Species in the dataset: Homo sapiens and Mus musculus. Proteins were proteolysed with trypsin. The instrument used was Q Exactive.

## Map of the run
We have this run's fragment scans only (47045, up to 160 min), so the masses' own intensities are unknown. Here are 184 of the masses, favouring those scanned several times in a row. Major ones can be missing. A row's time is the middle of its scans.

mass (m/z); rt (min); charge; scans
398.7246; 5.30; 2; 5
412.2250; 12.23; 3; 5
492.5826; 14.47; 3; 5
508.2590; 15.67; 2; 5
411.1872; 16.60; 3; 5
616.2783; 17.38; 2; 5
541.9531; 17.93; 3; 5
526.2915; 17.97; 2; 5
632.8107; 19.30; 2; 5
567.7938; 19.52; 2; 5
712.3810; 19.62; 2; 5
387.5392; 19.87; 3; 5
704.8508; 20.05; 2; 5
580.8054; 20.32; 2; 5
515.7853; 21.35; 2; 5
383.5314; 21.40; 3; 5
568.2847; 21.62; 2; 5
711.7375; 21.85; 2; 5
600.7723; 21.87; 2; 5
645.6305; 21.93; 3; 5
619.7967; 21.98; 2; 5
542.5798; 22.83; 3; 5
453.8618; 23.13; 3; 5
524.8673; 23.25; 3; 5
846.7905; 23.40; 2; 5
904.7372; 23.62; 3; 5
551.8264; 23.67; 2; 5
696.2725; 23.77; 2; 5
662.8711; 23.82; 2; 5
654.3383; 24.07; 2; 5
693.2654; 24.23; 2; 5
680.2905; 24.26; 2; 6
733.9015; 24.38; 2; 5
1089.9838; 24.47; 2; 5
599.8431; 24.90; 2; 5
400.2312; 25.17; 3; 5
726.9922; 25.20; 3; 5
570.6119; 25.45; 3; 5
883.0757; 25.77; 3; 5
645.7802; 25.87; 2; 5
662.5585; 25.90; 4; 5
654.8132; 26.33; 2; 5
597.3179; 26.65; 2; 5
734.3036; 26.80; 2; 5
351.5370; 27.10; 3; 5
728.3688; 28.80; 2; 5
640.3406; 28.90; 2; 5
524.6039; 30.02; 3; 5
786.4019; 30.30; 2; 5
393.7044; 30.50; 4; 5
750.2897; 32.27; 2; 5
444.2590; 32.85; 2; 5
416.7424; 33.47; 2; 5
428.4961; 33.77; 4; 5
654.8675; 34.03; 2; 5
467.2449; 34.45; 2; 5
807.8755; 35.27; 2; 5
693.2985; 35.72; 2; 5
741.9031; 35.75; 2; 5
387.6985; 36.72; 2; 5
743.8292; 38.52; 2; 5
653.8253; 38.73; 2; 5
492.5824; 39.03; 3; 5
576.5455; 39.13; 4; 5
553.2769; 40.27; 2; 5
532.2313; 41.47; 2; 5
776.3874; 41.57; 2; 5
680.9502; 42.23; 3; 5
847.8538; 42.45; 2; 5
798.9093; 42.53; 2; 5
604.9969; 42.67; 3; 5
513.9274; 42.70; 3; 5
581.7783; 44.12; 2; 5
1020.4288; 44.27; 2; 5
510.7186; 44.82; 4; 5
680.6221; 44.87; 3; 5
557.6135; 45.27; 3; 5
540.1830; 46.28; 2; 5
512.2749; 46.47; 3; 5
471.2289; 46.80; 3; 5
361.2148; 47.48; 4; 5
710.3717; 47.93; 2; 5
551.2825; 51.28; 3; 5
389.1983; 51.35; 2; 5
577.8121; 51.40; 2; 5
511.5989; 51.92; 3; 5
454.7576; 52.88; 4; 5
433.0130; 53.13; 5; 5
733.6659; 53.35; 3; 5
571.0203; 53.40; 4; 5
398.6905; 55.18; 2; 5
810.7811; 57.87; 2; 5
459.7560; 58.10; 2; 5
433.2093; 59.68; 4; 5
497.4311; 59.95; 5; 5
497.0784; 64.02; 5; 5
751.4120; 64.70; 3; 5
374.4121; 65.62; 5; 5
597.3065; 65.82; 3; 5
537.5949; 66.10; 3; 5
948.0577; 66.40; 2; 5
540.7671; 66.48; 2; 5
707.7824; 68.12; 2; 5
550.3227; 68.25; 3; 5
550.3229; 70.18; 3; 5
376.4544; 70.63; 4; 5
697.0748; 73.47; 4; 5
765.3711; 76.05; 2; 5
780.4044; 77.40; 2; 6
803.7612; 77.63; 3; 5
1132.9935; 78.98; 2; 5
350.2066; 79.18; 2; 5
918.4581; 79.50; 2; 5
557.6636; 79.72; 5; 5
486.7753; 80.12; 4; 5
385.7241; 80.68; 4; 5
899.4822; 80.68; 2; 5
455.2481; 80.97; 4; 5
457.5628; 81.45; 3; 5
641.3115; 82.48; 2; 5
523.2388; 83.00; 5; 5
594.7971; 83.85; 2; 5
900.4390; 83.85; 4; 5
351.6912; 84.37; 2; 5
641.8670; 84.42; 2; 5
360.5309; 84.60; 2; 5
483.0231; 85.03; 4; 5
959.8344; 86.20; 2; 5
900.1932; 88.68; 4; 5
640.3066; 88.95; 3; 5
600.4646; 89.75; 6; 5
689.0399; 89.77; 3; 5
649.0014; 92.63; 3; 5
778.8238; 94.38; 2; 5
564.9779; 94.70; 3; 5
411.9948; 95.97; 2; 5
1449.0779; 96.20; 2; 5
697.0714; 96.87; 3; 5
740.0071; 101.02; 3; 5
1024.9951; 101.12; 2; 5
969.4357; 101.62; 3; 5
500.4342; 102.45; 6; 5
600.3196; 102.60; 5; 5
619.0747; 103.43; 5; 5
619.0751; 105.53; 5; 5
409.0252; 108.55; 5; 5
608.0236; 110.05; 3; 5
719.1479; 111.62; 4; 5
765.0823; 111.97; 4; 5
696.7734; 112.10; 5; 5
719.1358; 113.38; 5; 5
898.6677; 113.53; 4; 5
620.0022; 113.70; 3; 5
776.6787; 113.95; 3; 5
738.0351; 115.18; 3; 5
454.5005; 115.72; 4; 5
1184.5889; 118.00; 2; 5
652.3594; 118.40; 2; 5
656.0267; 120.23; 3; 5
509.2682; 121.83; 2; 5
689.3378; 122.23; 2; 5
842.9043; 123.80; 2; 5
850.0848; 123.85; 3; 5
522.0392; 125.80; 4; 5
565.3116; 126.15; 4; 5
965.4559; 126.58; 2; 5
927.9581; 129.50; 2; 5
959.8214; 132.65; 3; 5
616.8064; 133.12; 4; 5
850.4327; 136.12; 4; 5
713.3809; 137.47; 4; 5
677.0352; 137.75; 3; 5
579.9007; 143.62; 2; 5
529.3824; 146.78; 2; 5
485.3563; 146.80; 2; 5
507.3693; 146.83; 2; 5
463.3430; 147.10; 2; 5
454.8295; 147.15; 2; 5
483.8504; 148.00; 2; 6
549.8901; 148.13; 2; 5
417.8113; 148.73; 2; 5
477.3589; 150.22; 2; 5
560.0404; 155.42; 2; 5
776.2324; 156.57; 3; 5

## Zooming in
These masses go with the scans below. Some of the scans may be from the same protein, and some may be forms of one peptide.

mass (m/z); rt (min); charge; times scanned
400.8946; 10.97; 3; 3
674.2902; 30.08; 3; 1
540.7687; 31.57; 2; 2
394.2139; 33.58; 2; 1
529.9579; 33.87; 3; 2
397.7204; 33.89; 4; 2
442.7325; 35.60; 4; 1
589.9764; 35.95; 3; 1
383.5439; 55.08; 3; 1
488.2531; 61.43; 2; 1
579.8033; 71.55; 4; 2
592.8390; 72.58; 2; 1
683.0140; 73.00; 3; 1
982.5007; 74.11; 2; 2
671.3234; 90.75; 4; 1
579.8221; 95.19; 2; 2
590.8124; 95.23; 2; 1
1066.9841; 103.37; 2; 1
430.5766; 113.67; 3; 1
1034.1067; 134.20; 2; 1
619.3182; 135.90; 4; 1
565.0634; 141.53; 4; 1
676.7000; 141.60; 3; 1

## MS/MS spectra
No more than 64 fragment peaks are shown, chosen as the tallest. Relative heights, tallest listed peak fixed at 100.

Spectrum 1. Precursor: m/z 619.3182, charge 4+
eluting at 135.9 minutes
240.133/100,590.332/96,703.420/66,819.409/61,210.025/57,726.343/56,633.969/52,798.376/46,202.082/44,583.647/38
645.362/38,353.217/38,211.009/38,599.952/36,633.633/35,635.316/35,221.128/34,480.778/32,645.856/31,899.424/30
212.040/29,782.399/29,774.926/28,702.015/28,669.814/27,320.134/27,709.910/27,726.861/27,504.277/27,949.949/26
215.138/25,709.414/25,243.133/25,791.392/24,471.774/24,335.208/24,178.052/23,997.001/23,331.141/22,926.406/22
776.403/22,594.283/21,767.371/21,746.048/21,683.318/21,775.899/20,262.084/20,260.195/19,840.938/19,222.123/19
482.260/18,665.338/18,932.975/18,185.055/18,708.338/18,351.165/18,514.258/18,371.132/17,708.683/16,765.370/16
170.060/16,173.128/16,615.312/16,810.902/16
Peak identities:
m/z 222.123: b2-H2O+
m/z 240.133: b2+
m/z 260.195: y2+
m/z 331.141: internal IGC(cam)
m/z 335.208: b3-H2O+
m/z 353.217: b3+
m/z 471.774: y8-H2O++
m/z 480.778: y8++
m/z 482.260: b4+
m/z 583.647: y15+++
m/z 590.332: y5+
m/z 594.283: b5-NH3+
m/z 645.362: y11++
m/z 703.420: y6+
m/z 709.414: y12++
m/z 709.910: y12++ M+1
m/z 774.926: y13++
m/z 926.406: b8+
m/z 997.001: y17++
Putative peptide: (pyro)-QKLEEDAEMKSLEEKIGC(cam)LLK 99%

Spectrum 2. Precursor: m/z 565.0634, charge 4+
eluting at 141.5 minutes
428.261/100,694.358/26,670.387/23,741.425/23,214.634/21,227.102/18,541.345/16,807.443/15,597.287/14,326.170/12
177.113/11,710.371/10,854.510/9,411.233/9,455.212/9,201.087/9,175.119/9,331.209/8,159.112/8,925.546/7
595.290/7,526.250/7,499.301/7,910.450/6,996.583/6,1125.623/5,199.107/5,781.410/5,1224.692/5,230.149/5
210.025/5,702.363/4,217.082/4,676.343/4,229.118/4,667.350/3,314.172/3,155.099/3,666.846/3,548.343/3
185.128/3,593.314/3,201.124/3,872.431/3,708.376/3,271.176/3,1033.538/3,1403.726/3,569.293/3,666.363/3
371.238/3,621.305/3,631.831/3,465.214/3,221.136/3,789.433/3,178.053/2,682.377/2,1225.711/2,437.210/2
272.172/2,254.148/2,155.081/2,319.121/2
Peak identities:
m/z 155.081: internal PG
m/z 175.119: y1+
m/z 185.128: internal AL
m/z 199.107: internal PE-CO
m/z 201.087: internal EA
m/z 201.124: internal EV-CO
m/z 214.634: y4++
m/z 227.102: internal PE
m/z 229.118: internal EV
m/z 230.149: b2+
m/z 254.148: internal PGV
m/z 271.176: y5++
m/z 314.172: internal LAE
m/z 326.170: internal PEV
m/z 331.209: y3+
m/z 411.233: y4-NH3+
m/z 428.261: y4+
m/z 455.212: internal PEVE
m/z 465.214: internal FSMV
m/z 526.250: internal PEVEA
m/z 541.345: y5+
m/z 595.290: b5+
m/z 597.287: internal PEVEAA
m/z 666.363: a6+
m/z 666.846: b12++
m/z 667.350: b12++ M+1
m/z 670.387: y6+
m/z 676.343: b6-H2O+
m/z 694.358: b6+
m/z 702.363: b13++
m/z 741.425: y7+
m/z 789.433: b7-H2O+
m/z 807.443: b7+
m/z 854.510: y8+
m/z 925.546: y9+
m/z 996.583: y10+
m/z 1033.538: b9+
m/z 1125.623: y11+
m/z 1224.692: y12+
m/z 1403.726: b13+
Putative peptide: TKFSMVLPEVEAALAEIPGVR 99%

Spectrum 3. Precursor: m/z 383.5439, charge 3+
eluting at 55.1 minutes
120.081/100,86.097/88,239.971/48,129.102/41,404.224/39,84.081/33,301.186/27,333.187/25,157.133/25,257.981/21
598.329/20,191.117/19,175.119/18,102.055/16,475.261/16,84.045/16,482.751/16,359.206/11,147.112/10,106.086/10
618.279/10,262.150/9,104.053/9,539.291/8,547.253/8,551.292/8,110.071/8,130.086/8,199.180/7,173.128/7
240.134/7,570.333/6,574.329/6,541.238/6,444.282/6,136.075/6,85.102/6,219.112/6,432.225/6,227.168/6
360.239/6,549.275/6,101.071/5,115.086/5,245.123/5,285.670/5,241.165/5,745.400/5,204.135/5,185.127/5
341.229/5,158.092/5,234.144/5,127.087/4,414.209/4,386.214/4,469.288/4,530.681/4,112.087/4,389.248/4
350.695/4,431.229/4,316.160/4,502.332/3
Peak identities:
m/z 84.045: Imm-E-H2O
m/z 86.097: Imm-L/I
m/z 101.071: Imm-Q
m/z 102.055: Imm-E
m/z 112.087: Imm-R-NH3
m/z 120.081: Imm-F
m/z 157.133: a2+
m/z 158.092: y1-NH3+
m/z 175.119: y1+
m/z 185.127: b2+
m/z 191.117: internal FA-CO
m/z 219.112: internal FA
m/z 245.123: y2-NH3+
m/z 262.150: y2+
m/z 316.160: y3-NH3+
m/z 333.187: y3+
m/z 341.229: b3+
m/z 386.214: y4-H2O+
m/z 404.224: y4+
m/z 414.209: internal RQE
m/z 469.288: b4+
m/z 482.751: y8++
m/z 539.291: y9++
m/z 551.292: y5+
m/z 570.333: a5+
m/z 598.329: b5+
m/z 745.400: b6+
Putative peptide: ALRQEFAASR 99%

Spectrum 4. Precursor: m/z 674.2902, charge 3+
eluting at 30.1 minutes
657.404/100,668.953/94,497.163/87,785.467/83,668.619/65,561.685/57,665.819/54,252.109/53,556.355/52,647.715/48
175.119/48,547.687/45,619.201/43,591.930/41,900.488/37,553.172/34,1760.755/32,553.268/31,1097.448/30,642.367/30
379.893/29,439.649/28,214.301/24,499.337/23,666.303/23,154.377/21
Peak identities:
m/z 175.119: y1+
m/z 439.649: b7++
m/z 497.163: b4+
m/z 499.337: y4+
m/z 556.355: y5+
m/z 561.685: b9++
m/z 657.404: y6+
m/z 668.619: prec-NH3+++
m/z 668.953: prec-NH3+++ M+1
m/z 785.467: y8+
Putative peptide: DDEHDEHDENGATGPVKR 90%

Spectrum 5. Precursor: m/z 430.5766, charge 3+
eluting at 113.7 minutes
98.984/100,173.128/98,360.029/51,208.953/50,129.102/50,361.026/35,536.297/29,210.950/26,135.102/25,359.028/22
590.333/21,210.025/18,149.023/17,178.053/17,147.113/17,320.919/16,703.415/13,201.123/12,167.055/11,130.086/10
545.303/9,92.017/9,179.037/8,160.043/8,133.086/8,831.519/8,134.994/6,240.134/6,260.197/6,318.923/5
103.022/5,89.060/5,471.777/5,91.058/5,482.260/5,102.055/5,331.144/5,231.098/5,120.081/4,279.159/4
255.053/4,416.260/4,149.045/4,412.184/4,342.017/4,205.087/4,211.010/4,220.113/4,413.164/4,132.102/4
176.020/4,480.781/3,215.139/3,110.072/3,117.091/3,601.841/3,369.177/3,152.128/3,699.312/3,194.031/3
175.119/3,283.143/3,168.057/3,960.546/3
Against scan 1, the neutral mass is about 1184.54 Da lighter. The peaks in common include scan 1's y2+, y5+, y6+ and y8++.
Peak identities:
m/z 102.055: Imm-E
m/z 129.102: y1-H2O+
m/z 130.086: y1-NH3+
m/z 147.113: y1+
m/z 173.128: a2+
m/z 201.123: b2+
m/z 260.197: y2+
m/z 331.144: internal IGC(cam)
m/z 416.260: y7++
m/z 471.777: y8-H2O++
m/z 480.781: y8++
m/z 536.297: y9-H2O++
m/z 545.303: y9++
m/z 590.333: y5+
m/z 601.841: y10++
m/z 703.415: y6+
m/z 831.519: y7+
m/z 960.546: y8+
Putative peptide: SLEEKIGC(cam)LLK 99%

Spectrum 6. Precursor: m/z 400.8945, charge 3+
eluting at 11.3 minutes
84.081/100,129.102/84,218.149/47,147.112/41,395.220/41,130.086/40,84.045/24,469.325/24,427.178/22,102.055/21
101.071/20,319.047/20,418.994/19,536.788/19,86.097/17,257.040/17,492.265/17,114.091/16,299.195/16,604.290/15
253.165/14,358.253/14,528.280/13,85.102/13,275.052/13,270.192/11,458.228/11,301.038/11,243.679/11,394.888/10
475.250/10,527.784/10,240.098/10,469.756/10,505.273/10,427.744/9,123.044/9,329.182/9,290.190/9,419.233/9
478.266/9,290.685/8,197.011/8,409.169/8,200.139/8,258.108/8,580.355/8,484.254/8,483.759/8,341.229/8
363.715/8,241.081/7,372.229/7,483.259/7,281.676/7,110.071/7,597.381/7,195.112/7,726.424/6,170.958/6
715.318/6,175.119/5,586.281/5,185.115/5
Peak identities:
m/z 84.045: Imm-E-H2O
m/z 84.081: Imm-K-NH3
m/z 86.097: Imm-L/I
m/z 101.071: Imm-Q
m/z 102.055: Imm-E
m/z 129.102: y1-H2O+
m/z 130.086: y1-NH3+
m/z 147.112: y1+
m/z 200.139: y2-H2O+
m/z 218.149: y2+
m/z 240.098: internal QE-H2O
m/z 253.165: b2-NH3+
m/z 258.108: internal QE
m/z 270.192: b2+
m/z 290.190: b5-H2O++
m/z 290.685: b5-NH3++
m/z 299.195: b5++
m/z 329.182: y3-H2O+
m/z 341.229: b3+
m/z 363.715: b6++
m/z 394.888: prec-H2O+++
m/z 395.220: prec-NH3+++
m/z 419.233: b7-NH3++
m/z 427.744: b7++
m/z 458.228: y4-NH3+
m/z 469.325: b4+
m/z 475.250: y4+
m/z 483.259: b8-H2O++
m/z 483.759: b8-H2O++ M+1
m/z 492.265: b8++
m/z 527.784: b9++
m/z 580.355: b5-NH3+
m/z 586.281: y5-H2O+
m/z 597.381: b5+
m/z 604.290: y5+
m/z 715.318: y6-NH3+
m/z 726.424: b6+
Putative peptide: LRAKQEQEAK 99%

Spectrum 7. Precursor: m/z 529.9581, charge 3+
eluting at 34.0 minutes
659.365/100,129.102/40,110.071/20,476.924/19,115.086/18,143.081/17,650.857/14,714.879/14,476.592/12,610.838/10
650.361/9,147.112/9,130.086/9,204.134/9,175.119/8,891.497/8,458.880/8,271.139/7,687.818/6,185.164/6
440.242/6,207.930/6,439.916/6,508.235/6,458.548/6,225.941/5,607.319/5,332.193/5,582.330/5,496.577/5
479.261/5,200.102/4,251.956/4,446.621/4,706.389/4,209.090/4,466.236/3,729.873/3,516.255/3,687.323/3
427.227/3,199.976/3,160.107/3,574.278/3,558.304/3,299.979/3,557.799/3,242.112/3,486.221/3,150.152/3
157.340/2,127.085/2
Peak identities:
m/z 115.086: a2+
m/z 129.102: y1-H2O+
m/z 130.086: y1-NH3+
m/z 143.081: b2+
m/z 147.112: y1+
m/z 200.102: internal AQ
m/z 204.134: y2+
m/z 242.112: internal PGS
m/z 271.139: b3+
m/z 332.193: y3+
m/z 427.227: internal PGSGK
m/z 439.916: y13+++
m/z 479.261: y4+
m/z 582.330: y11++
m/z 607.319: y5+
m/z 610.838: y12++
m/z 650.361: y13-H2O++
m/z 650.857: y13-NH3++
m/z 659.365: y13++
m/z 706.389: y6+
m/z 714.879: y14-NH3++
m/z 891.497: y8+
Putative peptide: AAQPGSGKGKVQFQGK 99%

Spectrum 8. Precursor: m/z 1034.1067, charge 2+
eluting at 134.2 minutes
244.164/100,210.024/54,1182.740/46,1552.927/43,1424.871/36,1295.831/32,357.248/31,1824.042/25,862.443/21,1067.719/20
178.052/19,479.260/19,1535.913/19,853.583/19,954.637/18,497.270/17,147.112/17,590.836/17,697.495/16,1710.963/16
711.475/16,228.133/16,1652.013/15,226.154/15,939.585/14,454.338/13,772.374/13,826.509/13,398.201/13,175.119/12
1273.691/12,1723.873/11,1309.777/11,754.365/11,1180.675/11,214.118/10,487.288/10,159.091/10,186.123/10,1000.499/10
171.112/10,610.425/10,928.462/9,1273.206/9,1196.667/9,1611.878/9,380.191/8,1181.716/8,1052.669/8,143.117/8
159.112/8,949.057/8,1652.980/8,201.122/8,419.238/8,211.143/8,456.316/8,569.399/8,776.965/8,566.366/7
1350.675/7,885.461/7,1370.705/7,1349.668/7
Peak identities:
m/z 143.117: a2+
m/z 147.112: y1+
m/z 171.112: b2+
m/z 201.122: internal TV
m/z 211.143: internal LP
m/z 226.154: y2-H2O+
m/z 228.133: b3+
m/z 244.164: y2+
m/z 357.248: y3+
m/z 398.201: b5-H2O+
m/z 454.338: internal KLVL
m/z 456.316: y4+
m/z 497.270: b6-H2O+
m/z 569.399: y5+
m/z 697.495: y6+
m/z 754.365: b8-H2O+
m/z 772.374: b8+
m/z 776.965: y14++
m/z 826.509: y15++
m/z 853.583: y8+
m/z 885.461: b9+
m/z 949.057: y18++
m/z 954.637: y9+
m/z 1000.499: b10+
m/z 1067.719: y10+
m/z 1182.740: y11+
m/z 1295.831: y12+
m/z 1370.705: b14+
m/z 1424.871: y13+
m/z 1535.913: y14-NH3+
m/z 1552.927: y14+
m/z 1611.878: b16+
m/z 1652.013: y15+
m/z 1710.963: b17+
m/z 1824.042: b18+
Putative peptide: GLGSTVQEIDLTGVKLVLPK 99%

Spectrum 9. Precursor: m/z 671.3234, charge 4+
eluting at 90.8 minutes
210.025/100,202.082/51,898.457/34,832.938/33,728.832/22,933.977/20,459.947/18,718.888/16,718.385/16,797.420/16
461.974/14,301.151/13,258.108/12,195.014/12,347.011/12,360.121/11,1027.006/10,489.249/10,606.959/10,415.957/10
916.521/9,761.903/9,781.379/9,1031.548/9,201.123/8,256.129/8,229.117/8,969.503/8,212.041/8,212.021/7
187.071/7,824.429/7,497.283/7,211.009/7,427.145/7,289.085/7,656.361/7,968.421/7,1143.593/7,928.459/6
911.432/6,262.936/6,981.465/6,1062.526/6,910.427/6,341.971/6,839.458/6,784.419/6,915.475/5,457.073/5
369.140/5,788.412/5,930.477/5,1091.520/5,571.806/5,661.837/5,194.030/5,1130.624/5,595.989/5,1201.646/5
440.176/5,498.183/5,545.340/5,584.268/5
Peak identities:
m/z 202.082: b2+
m/z 256.129: internal ASP
m/z 258.108: internal ADA
m/z 301.151: b3+
m/z 545.340: y4+
m/z 718.385: y13++
m/z 718.888: y13++ M+1
m/z 761.903: y14++
m/z 788.412: y15-H2O++
m/z 797.420: y15++
m/z 824.429: y16-NH3++
m/z 832.938: y16++
m/z 898.457: y17++
m/z 916.521: y8+
m/z 933.977: y18++
m/z 969.503: y19++
m/z 1027.006: y20++
m/z 1031.548: y9+
m/z 1062.526: y21++
m/z 1130.624: y10+
m/z 1201.646: y11+
Putative peptide: SNVEEADAAMAASPHAVDGNTVELKR 99%

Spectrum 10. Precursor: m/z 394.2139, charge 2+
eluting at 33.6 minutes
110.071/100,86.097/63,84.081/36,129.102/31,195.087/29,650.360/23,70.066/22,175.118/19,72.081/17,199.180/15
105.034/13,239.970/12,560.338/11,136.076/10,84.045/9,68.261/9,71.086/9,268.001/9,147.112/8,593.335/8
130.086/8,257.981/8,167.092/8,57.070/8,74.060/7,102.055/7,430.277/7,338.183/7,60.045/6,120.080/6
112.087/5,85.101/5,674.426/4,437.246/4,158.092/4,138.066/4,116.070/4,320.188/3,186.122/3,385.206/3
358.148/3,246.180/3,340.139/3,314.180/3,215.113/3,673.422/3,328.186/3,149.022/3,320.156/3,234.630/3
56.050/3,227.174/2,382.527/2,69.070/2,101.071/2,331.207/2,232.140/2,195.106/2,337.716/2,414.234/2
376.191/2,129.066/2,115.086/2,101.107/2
Peak identities:
m/z 72.081: Imm-V
m/z 110.071: Imm-H
m/z 112.087: Imm-R-NH3
m/z 136.076: Imm-Y
m/z 158.092: y1-NH3+
m/z 167.092: a2+
m/z 175.118: y1+
m/z 195.087: b2+
m/z 215.113: y2-NH3+
m/z 232.140: y2+
m/z 314.180: y3-NH3+
m/z 331.207: y3+
m/z 340.139: b3-H2O+
m/z 358.148: b3+
m/z 385.206: prec-H2O++
m/z 430.277: y4+
m/z 593.335: y5+
m/z 650.360: y6+
Putative peptide: HGYVVGR 99%

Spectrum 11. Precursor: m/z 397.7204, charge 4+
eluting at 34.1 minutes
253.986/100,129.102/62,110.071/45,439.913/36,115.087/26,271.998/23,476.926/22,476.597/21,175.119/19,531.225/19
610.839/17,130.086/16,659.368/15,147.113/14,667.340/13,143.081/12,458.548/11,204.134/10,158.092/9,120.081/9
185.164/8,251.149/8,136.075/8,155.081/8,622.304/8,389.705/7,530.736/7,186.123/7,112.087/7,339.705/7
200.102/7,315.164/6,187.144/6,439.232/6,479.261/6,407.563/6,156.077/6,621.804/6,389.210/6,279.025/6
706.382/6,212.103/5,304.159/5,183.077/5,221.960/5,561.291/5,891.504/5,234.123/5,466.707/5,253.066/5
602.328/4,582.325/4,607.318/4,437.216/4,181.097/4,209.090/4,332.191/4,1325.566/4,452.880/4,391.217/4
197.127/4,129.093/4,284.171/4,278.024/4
The same neutral mass as scan 7, at another charge and at about the same time. The peaks in common include scan 7's y4+, y5+, y6+, y8+, y11++, y12++, y13++ and y13+++.
Peak identities:
m/z 115.087: a2+
m/z 120.081: Imm-F
m/z 129.102: y1-H2O+
m/z 130.086: y1-NH3+
m/z 143.081: b2+
m/z 147.113: y1+
m/z 186.123: y2-H2O+
m/z 204.134: y2+
m/z 304.159: y5++
m/z 315.164: y3-NH3+
m/z 332.191: y3+
m/z 407.563: y12+++
m/z 439.913: y13+++
m/z 479.261: y4+
m/z 582.325: y11++
m/z 602.328: y12-NH3++
m/z 607.318: y5+
m/z 610.839: y12++
m/z 659.368: y13++
m/z 706.382: y6+
m/z 891.504: y8+
Putative peptide: AAQPGSGKGKVQFQGK 99%

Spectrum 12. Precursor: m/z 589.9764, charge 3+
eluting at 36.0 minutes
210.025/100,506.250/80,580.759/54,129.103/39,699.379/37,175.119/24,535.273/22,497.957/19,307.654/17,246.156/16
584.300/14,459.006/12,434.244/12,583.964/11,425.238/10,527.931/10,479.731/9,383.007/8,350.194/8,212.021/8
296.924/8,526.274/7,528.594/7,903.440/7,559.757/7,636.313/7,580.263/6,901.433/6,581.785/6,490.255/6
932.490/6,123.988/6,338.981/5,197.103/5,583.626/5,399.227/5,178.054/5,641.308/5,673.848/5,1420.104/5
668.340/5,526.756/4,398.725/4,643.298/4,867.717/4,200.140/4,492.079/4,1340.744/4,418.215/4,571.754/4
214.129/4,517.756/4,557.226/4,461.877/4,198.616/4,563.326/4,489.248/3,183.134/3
Peak identities:
m/z 175.119: y1+
m/z 197.103: b2-NH3+
m/z 214.129: b2+
m/z 246.156: y2+
m/z 350.194: y7++
m/z 398.725: b8++
m/z 425.238: b9-H2O++
m/z 434.244: b9++
m/z 526.274: b11-H2O++
m/z 526.756: b11-NH3++
m/z 535.273: b11++
m/z 583.964: prec-H2O+++
m/z 584.300: prec-NH3+++
m/z 668.340: b7+
m/z 699.379: y7+
m/z 901.433: y9+
Putative peptide: GRGPKGDKASDPEAGVAR 90%

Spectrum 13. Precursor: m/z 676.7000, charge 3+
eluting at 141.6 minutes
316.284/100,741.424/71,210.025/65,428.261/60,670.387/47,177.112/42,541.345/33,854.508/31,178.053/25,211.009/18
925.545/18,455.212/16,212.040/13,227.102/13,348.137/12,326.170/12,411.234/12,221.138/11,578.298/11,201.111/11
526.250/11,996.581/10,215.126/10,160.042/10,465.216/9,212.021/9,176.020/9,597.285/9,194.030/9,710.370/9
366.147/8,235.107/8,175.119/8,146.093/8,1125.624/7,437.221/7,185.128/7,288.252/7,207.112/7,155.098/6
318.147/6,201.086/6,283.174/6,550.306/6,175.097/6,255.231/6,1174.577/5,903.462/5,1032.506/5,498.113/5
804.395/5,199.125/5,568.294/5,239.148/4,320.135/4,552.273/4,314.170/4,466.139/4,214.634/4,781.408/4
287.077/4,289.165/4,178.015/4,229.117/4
Relative to scan 2, this peptide measures about 229.15 Da lighter. The peaks in common include scan 2's y4++, y5+, y6+, y7+, y8+, y9+, y10+ and y11+. Shifted by that mass: scan 2's b5+ to 366.147 (b3+ here), b6+ to 465.216 (b4+ here), b7+ to 578.298 (b5+ here), b9+ to 804.395 (b7+ here), b13+ to 1174.577 (b11+ here).
Peak identities:
m/z 175.119: y1+
m/z 185.128: internal AL
m/z 201.086: internal EA
m/z 207.112: a2+
m/z 214.634: y4++
m/z 227.102: internal PE
m/z 229.117: internal EV
m/z 235.107: b2+
m/z 314.170: internal LAE
m/z 318.147: internal SMV
m/z 326.170: internal PEV
m/z 348.137: b3-H2O+
m/z 366.147: b3+
m/z 411.234: y4-NH3+
m/z 428.261: y4+
m/z 437.221: a4+
m/z 455.212: internal PEVE
m/z 465.216: b4+
m/z 526.250: internal PEVEA
m/z 541.345: y5+
m/z 550.306: a5+
m/z 578.298: b5+
m/z 597.285: internal PEVEAA
m/z 670.387: y6+
m/z 741.424: y7+
m/z 804.395: b7+
m/z 854.508: y8+
m/z 903.462: b8+
m/z 925.545: y9+
m/z 996.581: y10+
m/z 1032.506: b9+
m/z 1125.624: y11+
m/z 1174.577: b11+
Putative peptide: FSMVLPEVEAALAEIPGVR 99%

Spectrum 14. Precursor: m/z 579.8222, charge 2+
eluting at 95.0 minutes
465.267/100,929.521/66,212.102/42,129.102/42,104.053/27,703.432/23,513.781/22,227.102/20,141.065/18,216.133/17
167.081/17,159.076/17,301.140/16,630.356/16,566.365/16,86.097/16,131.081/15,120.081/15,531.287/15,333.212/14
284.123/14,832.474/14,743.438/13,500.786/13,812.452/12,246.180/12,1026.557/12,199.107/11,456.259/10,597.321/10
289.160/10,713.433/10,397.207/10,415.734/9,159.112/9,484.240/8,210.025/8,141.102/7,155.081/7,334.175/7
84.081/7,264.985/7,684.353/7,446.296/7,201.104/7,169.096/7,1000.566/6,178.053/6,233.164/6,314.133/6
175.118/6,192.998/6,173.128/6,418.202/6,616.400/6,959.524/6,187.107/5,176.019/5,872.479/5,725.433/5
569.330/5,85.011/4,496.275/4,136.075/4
Peak identities:
m/z 84.081: Imm-K-NH3
m/z 86.097: Imm-L/I
m/z 131.081: a2+
m/z 141.065: b2-H2O+
m/z 141.102: internal AP-CO
m/z 159.076: b2+
m/z 169.096: internal AP
m/z 199.107: internal PE-CO
m/z 212.102: b3-H2O+
m/z 216.133: internal SK
m/z 227.102: internal PE
m/z 246.180: y2+
m/z 314.133: internal PES
m/z 333.212: y3+
m/z 446.296: y4+
m/z 456.259: y9-H2O++
m/z 465.267: y9++
m/z 484.240: internal PESGL
m/z 500.786: y10++
m/z 597.321: internal PESGLL
m/z 616.400: y6+
m/z 703.432: y7+
m/z 832.474: y8+
m/z 929.521: y9+
m/z 1000.566: y10+
Putative peptide: ASAPESGLLSKV 99%
Likely co-fragmented peptide: MPGELVLENR (2+, m/z 579.30): y1+ 175.118, y2+ 289.160, y3+ 418.202, y4+ 531.287, y5+ 630.356, y6+ 743.438, y7+ 872.479, y9+ 1026.557

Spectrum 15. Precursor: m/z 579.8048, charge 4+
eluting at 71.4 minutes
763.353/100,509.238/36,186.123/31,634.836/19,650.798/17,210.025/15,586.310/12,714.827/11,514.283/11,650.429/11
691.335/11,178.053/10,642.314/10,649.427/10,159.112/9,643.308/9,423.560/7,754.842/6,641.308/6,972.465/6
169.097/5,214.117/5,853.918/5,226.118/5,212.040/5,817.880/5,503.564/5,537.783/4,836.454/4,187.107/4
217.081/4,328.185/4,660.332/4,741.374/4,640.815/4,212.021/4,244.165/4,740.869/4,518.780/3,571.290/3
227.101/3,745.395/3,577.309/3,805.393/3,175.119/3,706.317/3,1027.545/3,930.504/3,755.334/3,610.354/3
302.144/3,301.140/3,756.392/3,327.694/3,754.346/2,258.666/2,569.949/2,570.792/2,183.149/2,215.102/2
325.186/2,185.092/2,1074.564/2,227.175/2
Peak identities:
m/z 175.119: y1+
m/z 185.092: b2+
m/z 258.666: y4++
m/z 518.780: b10++
m/z 610.354: b6+
m/z 640.815: b12++
m/z 691.335: y11++
m/z 740.869: y12++
m/z 741.374: y12++ M+1
m/z 745.395: y6+
m/z 805.393: y13++
m/z 836.454: b8+
m/z 853.918: y14++
Putative peptide: SPSKPLPEVTDEYKNDVKNR 90%

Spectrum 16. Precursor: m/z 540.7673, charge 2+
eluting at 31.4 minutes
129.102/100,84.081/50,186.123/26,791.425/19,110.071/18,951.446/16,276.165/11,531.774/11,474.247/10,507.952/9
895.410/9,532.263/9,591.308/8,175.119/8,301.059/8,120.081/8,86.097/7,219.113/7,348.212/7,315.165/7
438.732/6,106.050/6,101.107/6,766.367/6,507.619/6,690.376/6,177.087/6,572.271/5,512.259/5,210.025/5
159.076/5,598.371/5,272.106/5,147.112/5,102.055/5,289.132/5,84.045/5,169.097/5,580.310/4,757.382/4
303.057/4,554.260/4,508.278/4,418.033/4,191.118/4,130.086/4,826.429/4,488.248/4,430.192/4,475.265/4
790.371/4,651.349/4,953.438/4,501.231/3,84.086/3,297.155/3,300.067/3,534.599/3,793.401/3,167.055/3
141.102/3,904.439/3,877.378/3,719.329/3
Peak identities:
m/z 84.045: Imm-E-H2O
m/z 84.081: Imm-K-NH3
m/z 101.107: Imm-K
m/z 102.055: Imm-E
m/z 106.050: y1+
m/z 120.081: Imm-F
m/z 159.076: y2-H2O+
m/z 169.097: b2-NH3+
m/z 177.087: y2+
m/z 186.123: b2+
m/z 297.155: b3-H2O+
m/z 315.165: b3+
m/z 430.192: b4+
m/z 488.248: b10++
m/z 501.231: b5+
m/z 512.259: y10++
m/z 532.263: prec-NH3++
m/z 580.310: y6+
m/z 651.349: y7+
m/z 757.382: b8+
m/z 766.367: y8+
m/z 895.410: y9+
m/z 904.439: b9+
Putative peptide: GKEDAGKAFAS 99%

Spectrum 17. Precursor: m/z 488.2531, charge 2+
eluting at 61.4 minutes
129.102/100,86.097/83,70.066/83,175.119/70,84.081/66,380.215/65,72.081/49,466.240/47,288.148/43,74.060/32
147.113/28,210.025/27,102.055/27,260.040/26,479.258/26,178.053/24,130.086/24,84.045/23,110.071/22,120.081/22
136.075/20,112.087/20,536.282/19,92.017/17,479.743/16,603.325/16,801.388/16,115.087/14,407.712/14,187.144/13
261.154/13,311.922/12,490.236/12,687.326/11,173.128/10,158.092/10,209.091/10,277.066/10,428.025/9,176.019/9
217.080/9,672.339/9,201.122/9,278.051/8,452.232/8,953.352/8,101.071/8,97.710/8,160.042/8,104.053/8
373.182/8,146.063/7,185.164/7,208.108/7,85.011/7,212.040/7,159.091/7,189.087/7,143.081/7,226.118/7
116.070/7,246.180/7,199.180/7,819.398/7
Peak identities:
m/z 74.060: a1+
m/z 84.045: Imm-E-H2O
m/z 86.097: Imm-L/I
m/z 102.055: Imm-E
m/z 112.087: Imm-R-NH3
m/z 158.092: y1-NH3+
m/z 159.091: Imm-W
m/z 175.119: y1+
m/z 189.087: a2+
m/z 217.080: b2+
m/z 373.182: b3+
m/z 380.215: y5++
m/z 479.743: prec-NH3++
m/z 490.236: y3+
m/z 603.325: y4+
m/z 672.339: b5+
m/z 801.388: b6+
Putative peptide: TDRLWER 98%

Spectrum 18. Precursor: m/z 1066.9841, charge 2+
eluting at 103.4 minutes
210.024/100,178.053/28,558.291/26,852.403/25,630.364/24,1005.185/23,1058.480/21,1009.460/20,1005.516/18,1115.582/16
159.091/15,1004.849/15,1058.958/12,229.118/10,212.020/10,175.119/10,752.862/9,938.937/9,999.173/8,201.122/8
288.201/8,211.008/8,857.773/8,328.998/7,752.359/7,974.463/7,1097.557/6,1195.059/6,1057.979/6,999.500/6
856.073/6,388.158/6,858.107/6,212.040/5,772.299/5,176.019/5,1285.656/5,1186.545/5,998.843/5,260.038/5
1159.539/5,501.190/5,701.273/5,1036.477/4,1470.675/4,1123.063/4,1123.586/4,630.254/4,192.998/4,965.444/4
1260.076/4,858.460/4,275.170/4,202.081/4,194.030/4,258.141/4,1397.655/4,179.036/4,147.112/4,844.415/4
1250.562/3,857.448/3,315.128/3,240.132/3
Peak identities:
m/z 175.119: y1+
m/z 288.201: y2+
m/z 315.128: b3+
m/z 501.190: b5+
m/z 558.291: y10++
m/z 630.364: y5+
m/z 701.273: b7+
m/z 752.359: y14++
m/z 752.862: y14++ M+1
m/z 772.299: b8+
m/z 852.403: y16++
m/z 1009.460: y19++
m/z 1057.979: prec-H2O++
m/z 1097.557: y10-H2O+
m/z 1115.582: y10+
Putative peptide: DAQDAEAAMDGAELDGRELR 99%

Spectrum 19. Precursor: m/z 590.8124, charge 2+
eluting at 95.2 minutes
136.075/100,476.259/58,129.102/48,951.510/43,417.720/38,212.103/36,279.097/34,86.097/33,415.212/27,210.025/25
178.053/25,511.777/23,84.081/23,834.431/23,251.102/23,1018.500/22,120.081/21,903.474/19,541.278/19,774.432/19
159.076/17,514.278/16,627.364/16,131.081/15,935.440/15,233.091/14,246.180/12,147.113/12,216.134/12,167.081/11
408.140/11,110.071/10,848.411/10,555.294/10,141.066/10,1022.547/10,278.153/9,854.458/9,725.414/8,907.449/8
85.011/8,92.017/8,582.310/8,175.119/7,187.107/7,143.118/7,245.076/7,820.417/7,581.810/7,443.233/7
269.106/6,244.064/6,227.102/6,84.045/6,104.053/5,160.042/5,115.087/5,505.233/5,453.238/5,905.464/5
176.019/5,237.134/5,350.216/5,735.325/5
Compared with scan 14, the neutral mass is about 21.98 Da heavier. The peaks in common include scan 14's b2+ and y2+. Shifted by that mass, divided by the ion's charge: scan 14's y8+ to 854.458, y9+ to 951.510, y9++ to 476.259, y10+ to 1022.547, y10++ to 511.777.
Peak identities:
m/z 84.081: Imm-K-NH3
m/z 86.097: Imm-L/I
m/z 131.081: a2+
m/z 141.066: b2-H2O+
m/z 159.076: b2+
m/z 212.103: b3-H2O+
m/z 246.180: y2+
m/z 476.259: y9++
m/z 511.777: y10++
m/z 555.294: y11++
m/z 581.810: prec-H2O++
m/z 582.310: prec-H2O++ M+1
m/z 735.325: b8+
m/z 820.417: a9+
m/z 848.411: b9+
m/z 854.458: y8+
m/z 907.449: a10+
m/z 935.440: b10+
m/z 951.510: y9+
m/z 1022.547: y10+
Putative peptide: ASAPESGLLSKV, carrying a sodium ion in place of a proton (+21.982 Da) at an undetermined site 90%

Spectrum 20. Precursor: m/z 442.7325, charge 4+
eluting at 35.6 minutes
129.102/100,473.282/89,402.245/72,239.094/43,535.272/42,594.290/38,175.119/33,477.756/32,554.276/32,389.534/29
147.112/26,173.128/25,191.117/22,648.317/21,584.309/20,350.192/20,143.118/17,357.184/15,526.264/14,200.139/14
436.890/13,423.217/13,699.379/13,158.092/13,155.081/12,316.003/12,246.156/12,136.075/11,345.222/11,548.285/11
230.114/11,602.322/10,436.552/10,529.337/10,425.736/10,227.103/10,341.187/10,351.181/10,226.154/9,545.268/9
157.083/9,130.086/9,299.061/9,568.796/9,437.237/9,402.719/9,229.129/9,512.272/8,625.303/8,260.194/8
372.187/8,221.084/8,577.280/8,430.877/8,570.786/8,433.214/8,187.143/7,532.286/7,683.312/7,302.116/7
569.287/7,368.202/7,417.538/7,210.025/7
Same neutral mass as scan 12, at another charge and at about the same time. The peaks in common include scan 12's b11++, y1+, y2+, y7+ and y7++.
Peak identities:
m/z 155.081: internal GP
m/z 158.092: y1-NH3+
m/z 175.119: y1+
m/z 200.139: internal KA
m/z 226.154: internal PK
m/z 227.103: internal PE
m/z 229.129: y2-NH3+
m/z 246.156: y2+
m/z 341.187: y7-H2O++
m/z 345.222: y3+
m/z 350.192: y7++
m/z 351.181: b4-NH3+
m/z 357.184: b11+++
m/z 368.202: b4+
m/z 372.187: internal GDKA
m/z 389.534: b12+++
m/z 402.245: y4+
m/z 473.282: y5+
m/z 477.756: b10++
m/z 526.264: b11-H2O++
m/z 535.272: b11++
m/z 584.309: y6-H2O+
m/z 602.322: y6+
m/z 648.317: b13++
m/z 699.379: y7+
Putative peptide: GRGPKGDKASDPEAGVAR 99%

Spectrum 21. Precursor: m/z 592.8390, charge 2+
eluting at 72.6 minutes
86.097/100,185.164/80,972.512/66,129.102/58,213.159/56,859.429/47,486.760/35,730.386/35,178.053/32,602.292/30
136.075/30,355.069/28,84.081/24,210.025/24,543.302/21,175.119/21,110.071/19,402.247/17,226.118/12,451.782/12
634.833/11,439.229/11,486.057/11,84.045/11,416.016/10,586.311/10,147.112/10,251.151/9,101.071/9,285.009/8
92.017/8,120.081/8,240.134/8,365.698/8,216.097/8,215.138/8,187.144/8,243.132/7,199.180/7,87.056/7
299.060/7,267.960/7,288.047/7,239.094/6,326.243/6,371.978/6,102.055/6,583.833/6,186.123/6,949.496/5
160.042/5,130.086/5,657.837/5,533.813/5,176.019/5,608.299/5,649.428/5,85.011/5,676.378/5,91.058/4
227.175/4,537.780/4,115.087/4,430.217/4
Peak identities:
m/z 84.045: Imm-E-H2O
m/z 84.081: Imm-K-NH3
m/z 86.097: Imm-L/I
m/z 102.055: Imm-E
m/z 136.075: Imm-Y
m/z 175.119: y1+
m/z 185.164: a2+
m/z 199.180: internal II-CO
m/z 213.159: b2+
m/z 215.138: internal IE-CO
m/z 227.175: internal II
m/z 243.132: internal IE
m/z 326.243: b3+
m/z 365.698: y5++
m/z 430.217: y6++
m/z 439.229: y3+
m/z 486.760: y7++
m/z 543.302: y8++
m/z 583.833: prec-H2O++
m/z 602.292: y4+
m/z 730.386: y5+
m/z 859.429: y6+
m/z 972.512: y7+
Putative peptide: VIIEKYYTR 99%

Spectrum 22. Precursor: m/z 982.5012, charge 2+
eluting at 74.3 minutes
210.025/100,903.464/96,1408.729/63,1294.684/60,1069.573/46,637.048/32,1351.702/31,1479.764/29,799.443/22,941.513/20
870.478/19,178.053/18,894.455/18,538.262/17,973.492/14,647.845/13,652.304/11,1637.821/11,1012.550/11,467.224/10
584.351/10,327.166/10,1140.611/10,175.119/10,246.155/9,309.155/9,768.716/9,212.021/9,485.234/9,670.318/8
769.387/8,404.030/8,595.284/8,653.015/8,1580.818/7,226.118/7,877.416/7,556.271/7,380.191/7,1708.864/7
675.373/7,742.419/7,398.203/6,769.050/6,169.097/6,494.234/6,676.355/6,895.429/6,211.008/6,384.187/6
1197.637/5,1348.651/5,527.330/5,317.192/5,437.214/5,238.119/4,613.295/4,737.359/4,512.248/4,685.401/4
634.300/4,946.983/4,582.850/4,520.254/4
Peak identities:
m/z 169.097: internal PA
m/z 175.119: y1+
m/z 226.118: internal PAG
m/z 238.119: b3-H2O+
m/z 246.155: y2+
m/z 309.155: b4-H2O+
m/z 317.192: y3+
m/z 327.166: b4+
m/z 384.187: b5+
m/z 398.203: internal PAGTA
m/z 467.224: b6-H2O+
m/z 485.234: b6+
m/z 527.330: y5+
m/z 538.262: b7-H2O+
m/z 556.271: b7+
m/z 584.351: y6+
m/z 595.284: b8-H2O+
m/z 613.295: b8+
m/z 647.845: y16++
m/z 652.304: b9-H2O+
m/z 670.318: b9+
m/z 676.355: y17++
m/z 685.401: y7+
m/z 742.419: y8+
m/z 799.443: y9+
m/z 870.478: y10+
m/z 877.416: b12-H2O+
m/z 894.455: y23-H2O++
m/z 895.429: b12+
m/z 903.464: y23++
m/z 941.513: y11+
m/z 946.983: y24++
m/z 973.492: prec-H2O++
m/z 1012.550: y12+
m/z 1069.573: y13+
m/z 1140.611: y14+
m/z 1197.637: y15+
m/z 1294.684: y16+
m/z 1351.702: y17+
m/z 1408.729: y18+
m/z 1479.764: y19+
m/z 1580.818: y20+
m/z 1637.821: y21+
m/z 1708.864: y22+
Putative peptide: ASPAGTAGGPGAGAAAGGTGPLAAR 99%

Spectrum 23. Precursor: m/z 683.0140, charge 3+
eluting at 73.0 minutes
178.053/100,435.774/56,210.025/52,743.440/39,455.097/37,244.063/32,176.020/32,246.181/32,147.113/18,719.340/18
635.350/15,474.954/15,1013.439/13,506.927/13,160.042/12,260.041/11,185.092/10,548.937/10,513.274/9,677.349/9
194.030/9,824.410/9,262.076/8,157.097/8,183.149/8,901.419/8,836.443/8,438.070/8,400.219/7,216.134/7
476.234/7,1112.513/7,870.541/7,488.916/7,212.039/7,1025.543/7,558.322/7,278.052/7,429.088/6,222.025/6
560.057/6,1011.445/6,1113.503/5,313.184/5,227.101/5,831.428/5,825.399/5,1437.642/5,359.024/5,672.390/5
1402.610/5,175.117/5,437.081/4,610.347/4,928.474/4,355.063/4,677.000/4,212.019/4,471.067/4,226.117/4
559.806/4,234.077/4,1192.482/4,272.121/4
Relative to scan 15, this peptide measures about 269.17 Da lighter. Shared peaks include scan 15's b2+, b6+ and b8+. Moved by the same mass, divided by the ion's charge: that scan's y6+ to 476.234 (y4+ here), y14++ to 719.340 (y12++ here).
Peak identities:
m/z 147.113: y1+
m/z 157.097: a2+
m/z 185.092: b2+
m/z 246.181: y2+
m/z 272.121: b3+
m/z 313.184: internal PSK
m/z 400.219: b4+
m/z 476.234: y4+
m/z 610.347: b6+
m/z 677.000: prec-H2O+++
m/z 677.349: prec-NH3+++
m/z 719.340: y12++
m/z 824.410: y14++
m/z 836.443: b8+
m/z 901.419: b16++
m/z 1011.445: y8+
m/z 1112.513: y9+
Putative peptide: SPSKPLPEVTDEYKN(deam)DVK 95%

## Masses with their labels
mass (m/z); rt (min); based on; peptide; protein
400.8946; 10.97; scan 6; LRAKQEQEAK; SSB
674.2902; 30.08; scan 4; DDEHDEHDENGATGPVKR; SSB
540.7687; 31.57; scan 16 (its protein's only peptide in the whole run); GKEDAGKAFAS; RER1 (rests on one peptide)
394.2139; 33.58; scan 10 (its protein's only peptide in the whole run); HGYVVGR; NOA1 (rests on one peptide)
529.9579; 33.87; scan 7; AAQPGSGKGKVQFQGK; SSB
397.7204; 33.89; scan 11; AAQPGSGKGKVQFQGK; SSB
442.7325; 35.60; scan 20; GRGPKGDKASDPEAGVAR; DDX56
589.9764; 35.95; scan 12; GRGPKGDKASDPEAGVAR; DDX56
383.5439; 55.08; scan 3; ALRQEFAASR; PAM16 (or a close relative)
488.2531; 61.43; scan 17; TDRLWER; DDX1
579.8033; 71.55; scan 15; SPSKPLPEVTDEYKNDVKNR; SSB
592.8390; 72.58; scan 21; VIIEKYYTR; RPS17
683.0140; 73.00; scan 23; SPSKPLPEVTDEYKN(deam)DVK; SSB
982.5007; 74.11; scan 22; ASPAGTAGGPGAGAAAGGTGPLAAR; TAF10
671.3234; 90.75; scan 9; SNVEEADAAMAASPHAVDGNTVELKR; HNRNPA0
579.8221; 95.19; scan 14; ASAPESGLLSKV; ISOC1
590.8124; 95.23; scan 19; ASAPESGLLSKV, carrying a sodium ion in place of a proton (+21.982 Da) at an undetermined site; ISOC1
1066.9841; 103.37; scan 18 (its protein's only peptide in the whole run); DAQDAEAAMDGAELDGRELR; SRSF8 (rests on one peptide)
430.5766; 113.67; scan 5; SLEEKIGC(cam)LLK; SSB
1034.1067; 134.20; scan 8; GLGSTVQEIDLTGVKLVLPK; ISOC1
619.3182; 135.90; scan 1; (pyro)-QKLEEDAEMKSLEEKIGC(cam)LLK; SSB
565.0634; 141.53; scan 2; TKFSMVLPEVEAALAEIPGVR; ISOC1
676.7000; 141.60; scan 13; FSMVLPEVEAALAEIPGVR; ISOC1

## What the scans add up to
- Scans 1, 4, 5, 6, 7, 11, 15 and 23: 7 peptides of Lupus La protein (SSB, P05455). These scans cover residues 92-111, 205-235, 345-360 and 367-384 of its 408 residues.
- Scans 2, 8, 13, 14 and 19: 4 peptides of Isochorismatase domain-containing protein 1 (ISOC1, Q96CN7). These scans cover residues 163-203 and 287-298 of its 298 residues.